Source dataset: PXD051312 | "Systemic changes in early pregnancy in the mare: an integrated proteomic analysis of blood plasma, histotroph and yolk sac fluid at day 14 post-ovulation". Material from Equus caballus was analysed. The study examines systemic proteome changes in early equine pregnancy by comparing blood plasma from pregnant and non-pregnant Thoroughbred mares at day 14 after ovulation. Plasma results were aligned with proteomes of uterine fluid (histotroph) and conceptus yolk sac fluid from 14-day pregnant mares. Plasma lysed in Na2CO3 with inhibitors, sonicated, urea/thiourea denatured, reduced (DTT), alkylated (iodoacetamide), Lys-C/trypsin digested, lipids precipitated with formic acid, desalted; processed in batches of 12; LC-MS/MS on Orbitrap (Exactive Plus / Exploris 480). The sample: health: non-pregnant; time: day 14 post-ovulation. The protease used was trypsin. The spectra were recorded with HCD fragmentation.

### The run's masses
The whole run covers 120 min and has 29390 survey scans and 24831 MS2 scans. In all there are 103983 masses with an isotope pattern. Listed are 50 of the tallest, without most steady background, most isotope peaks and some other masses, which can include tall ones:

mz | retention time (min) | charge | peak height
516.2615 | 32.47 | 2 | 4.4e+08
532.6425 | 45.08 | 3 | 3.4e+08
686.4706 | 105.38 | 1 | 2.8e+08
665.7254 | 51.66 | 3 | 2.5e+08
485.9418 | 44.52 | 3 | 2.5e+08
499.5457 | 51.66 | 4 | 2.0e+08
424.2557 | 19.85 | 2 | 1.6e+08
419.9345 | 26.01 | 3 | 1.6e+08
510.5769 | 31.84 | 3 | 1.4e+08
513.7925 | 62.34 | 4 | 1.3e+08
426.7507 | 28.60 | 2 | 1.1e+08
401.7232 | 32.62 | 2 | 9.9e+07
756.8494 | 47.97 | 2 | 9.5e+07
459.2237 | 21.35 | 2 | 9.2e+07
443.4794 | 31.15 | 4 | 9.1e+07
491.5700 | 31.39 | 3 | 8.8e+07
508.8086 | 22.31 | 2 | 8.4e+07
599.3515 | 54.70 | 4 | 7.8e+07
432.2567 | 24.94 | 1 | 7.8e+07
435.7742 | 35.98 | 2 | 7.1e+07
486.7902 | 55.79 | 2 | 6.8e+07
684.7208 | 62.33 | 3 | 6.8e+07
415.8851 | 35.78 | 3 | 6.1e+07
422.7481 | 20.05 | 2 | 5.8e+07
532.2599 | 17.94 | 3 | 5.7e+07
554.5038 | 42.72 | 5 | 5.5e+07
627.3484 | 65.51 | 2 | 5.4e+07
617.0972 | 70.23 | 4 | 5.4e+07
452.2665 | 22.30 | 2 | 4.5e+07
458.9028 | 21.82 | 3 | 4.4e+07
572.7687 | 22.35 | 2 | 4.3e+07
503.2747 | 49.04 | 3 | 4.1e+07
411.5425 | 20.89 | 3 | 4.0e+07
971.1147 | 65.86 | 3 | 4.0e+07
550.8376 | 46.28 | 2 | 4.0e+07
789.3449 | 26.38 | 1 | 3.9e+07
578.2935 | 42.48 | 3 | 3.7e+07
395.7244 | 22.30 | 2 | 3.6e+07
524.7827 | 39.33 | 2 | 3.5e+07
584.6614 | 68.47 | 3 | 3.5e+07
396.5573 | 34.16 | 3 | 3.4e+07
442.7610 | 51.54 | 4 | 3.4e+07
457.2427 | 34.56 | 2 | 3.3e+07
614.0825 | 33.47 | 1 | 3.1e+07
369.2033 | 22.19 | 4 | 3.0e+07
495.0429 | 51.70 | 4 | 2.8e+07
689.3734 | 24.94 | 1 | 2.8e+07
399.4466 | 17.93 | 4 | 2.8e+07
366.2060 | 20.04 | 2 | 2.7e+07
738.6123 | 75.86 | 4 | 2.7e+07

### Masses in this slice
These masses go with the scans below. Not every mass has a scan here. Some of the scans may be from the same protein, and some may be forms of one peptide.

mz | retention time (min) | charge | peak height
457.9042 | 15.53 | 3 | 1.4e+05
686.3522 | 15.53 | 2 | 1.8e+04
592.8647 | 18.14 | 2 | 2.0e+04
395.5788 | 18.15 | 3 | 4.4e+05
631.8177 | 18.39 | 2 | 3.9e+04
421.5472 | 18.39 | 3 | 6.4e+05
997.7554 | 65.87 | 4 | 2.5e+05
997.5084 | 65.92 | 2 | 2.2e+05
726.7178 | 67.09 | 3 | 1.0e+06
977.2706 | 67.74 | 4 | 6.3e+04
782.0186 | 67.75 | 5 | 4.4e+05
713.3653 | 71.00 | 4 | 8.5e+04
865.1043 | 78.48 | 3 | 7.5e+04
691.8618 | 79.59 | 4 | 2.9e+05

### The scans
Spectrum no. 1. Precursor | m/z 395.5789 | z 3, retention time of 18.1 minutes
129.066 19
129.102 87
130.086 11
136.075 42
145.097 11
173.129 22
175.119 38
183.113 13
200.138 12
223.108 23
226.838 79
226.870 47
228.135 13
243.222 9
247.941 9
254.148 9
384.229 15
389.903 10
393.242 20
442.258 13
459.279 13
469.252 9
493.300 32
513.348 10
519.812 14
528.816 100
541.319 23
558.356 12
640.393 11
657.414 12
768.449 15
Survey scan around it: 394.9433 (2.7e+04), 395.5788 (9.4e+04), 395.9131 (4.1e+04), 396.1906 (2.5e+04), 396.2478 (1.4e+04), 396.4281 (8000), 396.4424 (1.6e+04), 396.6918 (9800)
Top hit: KATVQVVAGRR
Confidence: confident
Peak annotations: y1 = 175.119, y4 = 459.279, y5 = 558.356, y6 = 657.414, y7^2 = 393.242, y9^2 = 493.300, y10^2 = 528.816, b2 = 200.138, y4-NH3 = 442.258, y5-NH3 = 541.319, y6-NH3 = 640.393, y7-NH3 = 768.449, y10-H2O^2 = 519.812, b2-NH3 = 183.113, precursor-NH3^3 = 389.903, int. AG = 129.066, int. VQ = 228.135

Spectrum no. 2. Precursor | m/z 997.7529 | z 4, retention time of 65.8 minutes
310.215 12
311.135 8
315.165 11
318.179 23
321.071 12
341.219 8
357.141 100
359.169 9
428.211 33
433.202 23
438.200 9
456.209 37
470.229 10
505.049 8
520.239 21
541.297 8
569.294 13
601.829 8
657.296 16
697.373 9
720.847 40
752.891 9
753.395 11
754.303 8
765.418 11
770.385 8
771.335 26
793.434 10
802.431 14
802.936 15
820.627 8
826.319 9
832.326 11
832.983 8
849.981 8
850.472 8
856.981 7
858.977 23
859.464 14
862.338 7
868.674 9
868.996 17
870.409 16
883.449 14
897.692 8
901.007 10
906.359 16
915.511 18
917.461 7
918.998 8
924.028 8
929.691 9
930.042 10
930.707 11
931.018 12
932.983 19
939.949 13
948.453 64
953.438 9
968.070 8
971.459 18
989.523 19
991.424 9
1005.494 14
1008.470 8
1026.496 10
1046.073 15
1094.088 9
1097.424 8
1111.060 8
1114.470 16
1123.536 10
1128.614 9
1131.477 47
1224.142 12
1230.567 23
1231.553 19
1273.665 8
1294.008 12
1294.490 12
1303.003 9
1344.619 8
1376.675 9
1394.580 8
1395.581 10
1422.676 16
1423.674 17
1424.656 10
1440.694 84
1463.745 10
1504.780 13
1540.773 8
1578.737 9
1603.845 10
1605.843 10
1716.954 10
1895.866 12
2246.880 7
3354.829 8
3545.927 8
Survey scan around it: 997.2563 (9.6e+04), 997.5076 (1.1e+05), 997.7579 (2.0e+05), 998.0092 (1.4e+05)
Top hit: NFPSVLREGKYTASSQVLLPSGDVPLVC[Carbamidomethyl]TVNHSN[Deamidated]GNK as its M+2 isotope
Confidence: probable
Peak annotations: y3 = 318.179, y4 = 433.202, y5 = 520.239, y6 = 657.296, y7 = 771.335, y8 = 870.409, y9 = 971.459, y10 = 1131.477, y11 = 1230.567, y13 = 1440.694, y13^2 = 720.847, y14^2 = 770.385, y18 = 1895.866, y18^2 = 948.453, y21^2 = 1111.060, b3 = 359.169, b10 = 1128.614, b13 = 1463.745, b16^2 = 883.449, b17^2 = 932.983, b18^2 = 989.523, b19^2 = 1046.073, b23^2 = 1224.142, b24^2 = 1273.665, y7-NH3 = 754.303, y9-H2O = 953.438, y10-NH3 = 1114.470, y13-H2O = 1422.676, y13-NH3 = 1423.674, y18-NH3^2 = 939.949, int. VPL = 310.215, int. EGK = 315.165, int. QVL = 341.219, int. PSGD = 357.141, int. PSGDV = 456.209

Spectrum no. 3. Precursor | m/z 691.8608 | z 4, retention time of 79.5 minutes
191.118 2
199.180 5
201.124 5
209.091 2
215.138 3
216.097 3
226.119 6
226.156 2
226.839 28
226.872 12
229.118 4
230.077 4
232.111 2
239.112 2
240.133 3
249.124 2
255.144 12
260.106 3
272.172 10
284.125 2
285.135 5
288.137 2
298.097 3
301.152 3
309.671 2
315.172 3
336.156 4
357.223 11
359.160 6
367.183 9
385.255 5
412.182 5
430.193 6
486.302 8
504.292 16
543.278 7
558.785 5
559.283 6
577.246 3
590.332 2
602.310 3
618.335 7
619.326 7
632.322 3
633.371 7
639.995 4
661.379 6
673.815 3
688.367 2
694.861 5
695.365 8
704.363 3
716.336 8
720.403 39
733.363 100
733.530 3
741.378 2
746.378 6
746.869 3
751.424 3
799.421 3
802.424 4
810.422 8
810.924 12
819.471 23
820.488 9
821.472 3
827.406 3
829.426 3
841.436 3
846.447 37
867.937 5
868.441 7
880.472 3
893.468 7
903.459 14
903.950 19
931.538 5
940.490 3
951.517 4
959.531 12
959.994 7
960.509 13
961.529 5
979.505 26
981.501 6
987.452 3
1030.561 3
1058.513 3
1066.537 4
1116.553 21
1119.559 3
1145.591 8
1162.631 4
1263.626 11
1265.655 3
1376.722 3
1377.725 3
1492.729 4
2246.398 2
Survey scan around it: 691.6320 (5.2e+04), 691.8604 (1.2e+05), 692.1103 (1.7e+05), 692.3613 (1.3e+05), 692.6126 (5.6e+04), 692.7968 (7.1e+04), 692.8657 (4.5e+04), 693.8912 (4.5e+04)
Top hit: RSLFNDLIADKDLFHC[Carbamidomethyl]VSFTLPR
Confidence: confident
Peak annotations: y2 = 272.172, y3 = 385.255, y4 = 486.302, y5 = 633.371, y6 = 720.403, y7 = 819.471, y8 = 979.505, y9 = 1116.553, y9^2 = 558.785, y10 = 1263.626, y10^2 = 632.322, y11 = 1376.722, y12^2 = 746.378, y13^2 = 810.422, y14^2 = 867.937, y15^2 = 903.459, y16^2 = 959.994, b3 = 357.223, b4 = 504.292, b5 = 618.335, b5^2 = 309.671, b6 = 733.363, b6^2 = 367.183, b7 = 846.447, b8 = 959.531, b9 = 1030.561, b10 = 1145.591, b12^2 = 694.861, b15^2 = 893.468, b18^2 = 1066.537, y2-NH3 = 255.144, b6-NH3 = 716.336, b7-NH3 = 829.426, a8 = 931.538, int. SL = 201.124, int. TL = 215.138, int. DL = 229.118, int. ND = 230.077, int. C[Carbamidomethyl]V-CO = 232.111, int. FT = 249.124, int. C[Carbamidomethyl]V = 260.106, int. FH = 285.135, int. HC[Carbamidomethyl] = 298.097, int. SFT = 336.156, int. ADKD = 430.193, y9^2 iso1 = 559.283, b12^2 iso1 = 695.365, y13^2 iso1 = 810.924, y14^2 iso1 = 868.441, y11 iso1 = 1377.725

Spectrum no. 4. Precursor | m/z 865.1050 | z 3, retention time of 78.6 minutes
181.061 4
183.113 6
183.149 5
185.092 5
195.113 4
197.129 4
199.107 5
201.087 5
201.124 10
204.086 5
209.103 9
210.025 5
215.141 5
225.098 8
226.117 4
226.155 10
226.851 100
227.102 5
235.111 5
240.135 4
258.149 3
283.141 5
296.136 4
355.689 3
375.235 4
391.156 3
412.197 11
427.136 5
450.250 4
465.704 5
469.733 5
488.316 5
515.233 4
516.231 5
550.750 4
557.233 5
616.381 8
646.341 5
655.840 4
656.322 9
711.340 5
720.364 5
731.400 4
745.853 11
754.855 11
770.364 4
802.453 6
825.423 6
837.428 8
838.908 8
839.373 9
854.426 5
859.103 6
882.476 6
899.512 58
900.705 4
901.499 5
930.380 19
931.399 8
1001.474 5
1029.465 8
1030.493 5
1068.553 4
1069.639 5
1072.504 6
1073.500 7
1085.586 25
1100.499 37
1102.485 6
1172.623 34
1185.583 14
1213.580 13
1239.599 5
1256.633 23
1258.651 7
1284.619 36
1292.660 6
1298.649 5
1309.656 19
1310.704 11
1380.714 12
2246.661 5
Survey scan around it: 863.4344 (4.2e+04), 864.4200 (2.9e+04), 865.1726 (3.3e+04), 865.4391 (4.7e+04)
Top hit: C[Pyro-carbamidomethyl]SGRIVGGC[Carbamidomethyl]VAIAHSWPWQISLR
Confidence: likely
Peak annotations: y3 = 375.235, y4 = 488.316, y5 = 616.381, y6 = 802.453, y7 = 899.512, y7^2 = 450.250, y8 = 1085.586, y9 = 1172.623, y10 = 1309.656, y11 = 1380.714, b6 = 656.322, b8 = 770.364, b9 = 930.380, b9^2 = 465.704, b10 = 1029.465, b10^2 = 515.233, b11 = 1100.499, b11^2 = 550.750, b12 = 1213.580, b13 = 1284.619, b14^2 = 711.340, b15^2 = 754.855, y7-NH3 = 882.476, y8-NH3 = 1068.553, y10-NH3 = 1292.660, y10-H2O^2 = 646.341, b4-NH3 = 427.136, b15-H2O^2 = 745.853, b16-H2O^2 = 838.908, b16-NH3^2 = 839.373, a11 = 1072.504, a12 = 1185.583, precursor-H2O^3 = 859.103, int. IS-H2O = 183.113, int. IS = 201.124, int. AH = 209.103, int. HS = 225.098, int. AHS = 296.136, int. PWQ = 412.197, a11 iso1 = 1073.500

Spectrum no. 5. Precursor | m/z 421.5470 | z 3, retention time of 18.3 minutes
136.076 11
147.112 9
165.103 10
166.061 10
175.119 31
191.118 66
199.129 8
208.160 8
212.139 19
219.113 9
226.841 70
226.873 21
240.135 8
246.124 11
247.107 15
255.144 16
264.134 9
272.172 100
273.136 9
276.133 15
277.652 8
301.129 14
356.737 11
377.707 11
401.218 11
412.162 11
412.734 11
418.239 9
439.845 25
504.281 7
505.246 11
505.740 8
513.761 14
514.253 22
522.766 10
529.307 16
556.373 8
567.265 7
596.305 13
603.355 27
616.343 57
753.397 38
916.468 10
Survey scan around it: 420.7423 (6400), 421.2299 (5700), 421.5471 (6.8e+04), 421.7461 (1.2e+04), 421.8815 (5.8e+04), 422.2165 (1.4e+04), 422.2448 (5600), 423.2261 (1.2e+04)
Top hit: AFQYHSKEPR
Confidence: confident
Peak annotations: y1 = 175.119, y2 = 272.172, y3 = 401.218, y4 = 529.307, y5 = 616.343, y6 = 753.397, y7 = 916.468, y8^2 = 522.766, y9^2 = 596.305, b2 = 219.113, y2-NH3 = 255.144, y8-H2O^2 = 513.761, y8-NH3^2 = 514.253, a2 = 191.118, int. YH-CO = 273.136, int. FQ = 276.133, int. YH = 301.129, Imm-Y = 136.076

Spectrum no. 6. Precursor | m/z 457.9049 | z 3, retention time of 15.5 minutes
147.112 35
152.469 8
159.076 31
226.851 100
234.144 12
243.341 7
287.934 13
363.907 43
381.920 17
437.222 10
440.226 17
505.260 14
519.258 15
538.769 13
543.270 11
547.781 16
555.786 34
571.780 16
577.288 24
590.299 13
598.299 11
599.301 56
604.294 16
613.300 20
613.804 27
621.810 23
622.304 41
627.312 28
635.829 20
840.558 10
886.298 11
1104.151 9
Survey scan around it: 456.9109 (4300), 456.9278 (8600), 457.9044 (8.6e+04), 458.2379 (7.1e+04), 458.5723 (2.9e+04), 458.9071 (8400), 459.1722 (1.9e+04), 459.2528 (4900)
Top hit: TGTGRSYRGTTSK
Confidence: probable
Peak annotations: y1 = 147.112, y2 = 234.144, y12^2 = 635.829, b2 = 159.076, b8^2 = 440.226, b10^2 = 519.258, b12^2 = 613.300, y10-H2O^2 = 547.781, y12-NH3^2 = 627.312, b12-H2O^2 = 604.294, b12^2 iso1 = 613.804

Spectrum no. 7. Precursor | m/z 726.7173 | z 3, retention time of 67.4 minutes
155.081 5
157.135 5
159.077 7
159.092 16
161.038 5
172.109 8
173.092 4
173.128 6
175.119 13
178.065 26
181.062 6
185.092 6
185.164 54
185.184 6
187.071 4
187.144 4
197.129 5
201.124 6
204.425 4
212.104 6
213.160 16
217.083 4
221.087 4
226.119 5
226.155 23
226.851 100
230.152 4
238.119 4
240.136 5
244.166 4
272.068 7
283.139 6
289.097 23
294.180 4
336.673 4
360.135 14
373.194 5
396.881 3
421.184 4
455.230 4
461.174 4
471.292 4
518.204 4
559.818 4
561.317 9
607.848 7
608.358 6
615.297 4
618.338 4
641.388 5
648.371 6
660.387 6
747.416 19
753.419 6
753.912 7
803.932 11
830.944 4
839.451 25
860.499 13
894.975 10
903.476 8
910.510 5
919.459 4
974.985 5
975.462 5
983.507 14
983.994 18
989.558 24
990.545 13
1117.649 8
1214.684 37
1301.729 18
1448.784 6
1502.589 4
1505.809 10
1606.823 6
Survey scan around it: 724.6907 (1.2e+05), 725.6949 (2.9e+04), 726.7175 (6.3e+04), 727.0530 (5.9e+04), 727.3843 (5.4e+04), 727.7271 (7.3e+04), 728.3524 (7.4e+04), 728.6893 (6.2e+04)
Top hit: LVC[Carbamidomethyl]QATGFSPKEISVSWLR
Confidence: confident
Peak annotations: y1 = 175.119, y4 = 561.317, y5 = 660.387, y6 = 747.416, y7 = 860.499, y8 = 989.558, y9 = 1117.649, y10 = 1214.684, y10^2 = 607.848, y11 = 1301.729, y12 = 1448.784, y13 = 1505.809, y13^2 = 753.419, y14^2 = 803.932, y15^2 = 839.451, y16^2 = 903.476, y17^2 = 983.507, b2 = 213.160, b3 = 373.194, y15-NH3^2 = 830.944, y16-NH3^2 = 894.975, y17-NH3^2 = 974.985, a2 = 185.164, int. AT-H2O = 155.081, int. TG = 159.077, int. AT = 173.092, int. IS-CO = 173.128, int. SP = 185.092, int. IS = 201.124, int. PK = 226.155, int. C[Carbamidomethyl]Q = 289.097, int. C[Carbamidomethyl]QA = 360.135, Imm-W = 159.092

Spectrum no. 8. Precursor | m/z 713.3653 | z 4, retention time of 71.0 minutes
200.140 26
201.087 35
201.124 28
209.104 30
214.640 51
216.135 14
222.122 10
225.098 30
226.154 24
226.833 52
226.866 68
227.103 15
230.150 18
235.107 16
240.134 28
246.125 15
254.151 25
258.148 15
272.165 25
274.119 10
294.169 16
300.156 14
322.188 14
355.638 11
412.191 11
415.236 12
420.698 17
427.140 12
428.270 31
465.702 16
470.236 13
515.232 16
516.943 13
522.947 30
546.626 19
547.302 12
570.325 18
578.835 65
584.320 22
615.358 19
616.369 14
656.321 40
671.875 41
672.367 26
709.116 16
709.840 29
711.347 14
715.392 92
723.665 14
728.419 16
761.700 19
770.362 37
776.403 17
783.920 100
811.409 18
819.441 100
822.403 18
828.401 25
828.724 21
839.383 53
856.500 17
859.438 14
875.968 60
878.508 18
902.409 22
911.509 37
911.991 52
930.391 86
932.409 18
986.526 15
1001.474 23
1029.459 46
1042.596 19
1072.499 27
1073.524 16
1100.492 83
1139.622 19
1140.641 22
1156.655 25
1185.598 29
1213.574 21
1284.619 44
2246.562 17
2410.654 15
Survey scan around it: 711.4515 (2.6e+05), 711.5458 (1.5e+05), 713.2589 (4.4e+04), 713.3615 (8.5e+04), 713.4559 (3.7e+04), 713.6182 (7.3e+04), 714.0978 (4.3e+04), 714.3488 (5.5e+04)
Top hit: C[Pyro-carbamidomethyl]SGRIVGGC[Carbamidomethyl]VAIAHSWPWQISLRTR
Confidence: unlikely
Peak annotations: y9 = 1156.655, y9^2 = 578.835, y10^2 = 671.875, y11^2 = 715.392, y12^2 = 783.920, y12^3 = 522.947, y13^2 = 819.441, y13^3 = 546.626, y14^2 = 875.968, y14^3 = 584.320, y15^2 = 911.509, b6 = 656.321, b8 = 770.362, b9 = 930.391, b9^2 = 465.702, b10 = 1029.459, b10^2 = 515.232, b11 = 1100.492, b12 = 1213.574, b13 = 1284.619, b14^2 = 711.347, y3-NH3 = 415.236, y5-NH3 = 615.358, y7-NH3 = 856.500, y8-NH3 = 1042.596, y9-NH3 = 1139.622, y9-NH3^2 = 570.325, b4-NH3 = 427.140, b16-NH3^2 = 839.383, a11 = 1072.499, precursor-NH3^4 = 709.116, int. IS = 201.124, int. AH = 209.104, int. HS = 225.098, int. SW-CO = 246.125, int. SW = 274.119, int. IAH = 322.188

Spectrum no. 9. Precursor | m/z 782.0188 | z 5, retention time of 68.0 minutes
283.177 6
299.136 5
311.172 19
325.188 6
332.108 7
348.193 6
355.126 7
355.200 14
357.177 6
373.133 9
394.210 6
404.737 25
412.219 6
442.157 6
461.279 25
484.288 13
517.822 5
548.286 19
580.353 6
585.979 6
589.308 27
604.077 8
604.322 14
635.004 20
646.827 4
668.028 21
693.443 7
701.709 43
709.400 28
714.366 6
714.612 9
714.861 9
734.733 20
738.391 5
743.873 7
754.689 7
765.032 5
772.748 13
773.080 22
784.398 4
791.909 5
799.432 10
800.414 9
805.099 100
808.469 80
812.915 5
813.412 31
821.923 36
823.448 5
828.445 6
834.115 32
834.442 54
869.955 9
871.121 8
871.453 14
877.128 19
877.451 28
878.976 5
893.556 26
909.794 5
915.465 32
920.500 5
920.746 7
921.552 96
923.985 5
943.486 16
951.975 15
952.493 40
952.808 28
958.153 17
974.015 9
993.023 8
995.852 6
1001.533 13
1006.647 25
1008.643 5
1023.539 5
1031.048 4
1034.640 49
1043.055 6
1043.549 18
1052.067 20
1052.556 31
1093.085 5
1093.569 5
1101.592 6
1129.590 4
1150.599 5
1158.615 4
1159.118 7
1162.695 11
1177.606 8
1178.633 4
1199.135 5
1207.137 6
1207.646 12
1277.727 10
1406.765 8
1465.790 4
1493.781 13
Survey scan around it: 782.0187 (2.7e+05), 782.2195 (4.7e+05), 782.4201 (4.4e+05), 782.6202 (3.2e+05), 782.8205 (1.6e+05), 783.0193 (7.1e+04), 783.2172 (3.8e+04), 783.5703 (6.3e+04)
Top hit: VEVRPQVLIQDESPNVTVFIPPRDAFTGPGQRTSR
Confidence: confident
Peak annotations: y11 = 1177.606, y11^2 = 589.308, y12^2 = 646.827, y15^2 = 821.923, y15^3 = 548.286, y16^3 = 585.979, y17^3 = 635.004, y18^2 = 1001.533, y18^3 = 668.028, y19^2 = 1052.067, y19^3 = 701.709, y20^2 = 1101.592, y20^3 = 734.733, y21^2 = 1158.615, y21^3 = 772.748, y22^2 = 1207.137, y22^3 = 805.099, y23^3 = 834.115, y24^3 = 877.128, y25^3 = 915.465, y26^3 = 958.153, y27^3 = 995.852, b4 = 484.288, b6 = 709.400, b6^2 = 355.200, b7 = 808.469, b7^2 = 404.737, b8 = 921.552, b8^2 = 461.279, b9 = 1034.640, b9^2 = 517.822, b10 = 1162.695, b11 = 1277.727, b12 = 1406.765, b13 = 1493.781, y7-NH3 = 784.398, y15-H2O^2 = 812.915, y15-NH3^2 = 813.412, y16-NH3^2 = 869.955, y17-NH3^2 = 943.486, y18-NH3^2 = 993.023, y19-H2O^2 = 1043.055, y19-NH3^2 = 1043.549, y20-NH3^2 = 1093.085, b13-H2O^2 = 738.391, b26-NH3^2 = 1465.790, a8 = 893.556, a9 = 1006.647, int. SPN = 299.136, int. PNV = 311.172, int. PQV = 325.188, int. DES = 332.108, int. TVF = 348.193, int. QDE-H2O = 355.126, int. IQD = 357.177, int. QDE = 373.133, int. PNVT = 412.219, y21^3 iso1 = 773.080, y23^3 iso1 = 834.442, y21^2 iso1 = 1159.118, y22^2 iso1 = 1207.646

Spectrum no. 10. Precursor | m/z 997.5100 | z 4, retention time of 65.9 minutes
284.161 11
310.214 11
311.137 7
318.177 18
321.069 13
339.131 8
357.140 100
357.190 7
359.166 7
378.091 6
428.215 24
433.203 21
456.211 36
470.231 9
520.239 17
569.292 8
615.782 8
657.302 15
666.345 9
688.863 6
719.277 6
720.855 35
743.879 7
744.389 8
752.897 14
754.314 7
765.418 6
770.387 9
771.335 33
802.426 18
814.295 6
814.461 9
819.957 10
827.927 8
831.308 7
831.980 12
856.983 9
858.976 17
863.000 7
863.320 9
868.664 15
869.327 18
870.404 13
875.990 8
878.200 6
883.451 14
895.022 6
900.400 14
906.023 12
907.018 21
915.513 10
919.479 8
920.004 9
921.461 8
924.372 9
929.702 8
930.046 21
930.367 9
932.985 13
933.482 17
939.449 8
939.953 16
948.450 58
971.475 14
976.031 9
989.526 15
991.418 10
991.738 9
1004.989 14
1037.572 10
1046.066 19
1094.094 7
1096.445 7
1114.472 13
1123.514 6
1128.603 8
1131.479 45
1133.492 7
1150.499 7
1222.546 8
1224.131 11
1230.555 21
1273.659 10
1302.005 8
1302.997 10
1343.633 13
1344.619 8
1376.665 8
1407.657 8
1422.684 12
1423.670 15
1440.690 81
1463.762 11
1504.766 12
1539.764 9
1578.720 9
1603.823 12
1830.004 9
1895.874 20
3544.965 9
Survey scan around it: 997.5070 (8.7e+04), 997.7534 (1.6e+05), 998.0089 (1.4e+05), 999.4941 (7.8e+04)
Top hit: NFPSVLREGKYTASSQVLLPSGDVPLVC[Carbamidomethyl]TVNHSN[Deamidated]GNK as its M+1 isotope
Confidence: probable
Peak annotations: y3 = 318.177, y4 = 433.203, y5 = 520.239, y6 = 657.302, y7 = 771.335, y8 = 870.404, y10 = 1131.479, y11 = 1230.555, y11^2 = 615.782, y12 = 1343.633, y13 = 1440.690, y13^2 = 720.855, y14 = 1539.764, y14^2 = 770.387, y18 = 1895.874, y18^2 = 948.450, y19^2 = 1004.989, b3 = 359.166, b7 = 814.461, b10 = 1128.603, b13 = 1463.762, b16^2 = 883.451, b17^2 = 932.985, b18^2 = 989.526, b19^2 = 1046.066, b23^2 = 1224.131, b24^2 = 1273.659, b26^3 = 919.479, y7-NH3 = 754.314, y10-NH3 = 1114.472, y13-H2O = 1422.684, y13-NH3 = 1423.670, y18-H2O^2 = 939.449, y18-NH3^2 = 939.953, b19-NH3^2 = 1037.572, int. PSV = 284.161, int. VPL = 310.214, int. PSGD = 357.140, int. PSGDV = 456.211, b17^2 iso1 = 933.482

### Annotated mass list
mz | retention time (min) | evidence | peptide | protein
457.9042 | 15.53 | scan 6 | TGTGRSYRGTTSK | PLG
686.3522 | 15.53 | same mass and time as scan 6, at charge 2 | TGTGRSYRGTTSK | PLG
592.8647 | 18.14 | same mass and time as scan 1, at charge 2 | KATVQVVAGRR | KNG1
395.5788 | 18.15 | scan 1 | KATVQVVAGRR | KNG1
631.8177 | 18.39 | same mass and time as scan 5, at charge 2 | AFQYHSKEPR | PLG
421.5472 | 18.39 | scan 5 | AFQYHSKEPR | PLG
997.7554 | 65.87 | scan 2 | NFPSVLREGKYTASSQVLLPSGDVPLVC[Carbamidomethyl]TVNHSN[Deamidated]GNK as its M+2 isotope | IGHM
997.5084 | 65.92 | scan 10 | NFPSVLREGKYTASSQVLLPSGDVPLVC[Carbamidomethyl]TVNHSN[Deamidated]GNK as its M+1 isotope | IGHM
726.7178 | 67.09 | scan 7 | LVC[Carbamidomethyl]QATGFSPKEISVSWLR | IGHM
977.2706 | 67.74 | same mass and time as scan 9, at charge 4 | VEVRPQVLIQDESPNVTVFIPPRDAFTGPGQRTSR | IGHM
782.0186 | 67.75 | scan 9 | VEVRPQVLIQDESPNVTVFIPPRDAFTGPGQRTSR | IGHM
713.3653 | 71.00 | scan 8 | C[Pyro-carbamidomethyl]SGRIVGGC[Carbamidomethyl]VAIAHSWPWQISLRTR (only a guess) | PLG, if the peptide is right
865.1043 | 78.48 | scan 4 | C[Pyro-carbamidomethyl]SGRIVGGC[Carbamidomethyl]VAIAHSWPWQISLR (uncertain) | PLG, if the peptide is right
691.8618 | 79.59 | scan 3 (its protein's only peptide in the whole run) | RSLFNDLIADKDLFHC[Carbamidomethyl]VSFTLPR | A2M (rests on one peptide)

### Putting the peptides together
- Scans 2, 7, 9 and 10: 3 peptides of Ig mu chain C region (IGHM, A0A3Q2H908). These scans cover residues 186-222 and 224-277 of its 601 residues.
- Scans 5 and 6: 2 peptides of Plasminogen (PLG, A0A9L0SQ87). These scans cover residues 130-139 and 172-184 of its 878 residues. Scans 4 and 8 may belong here too.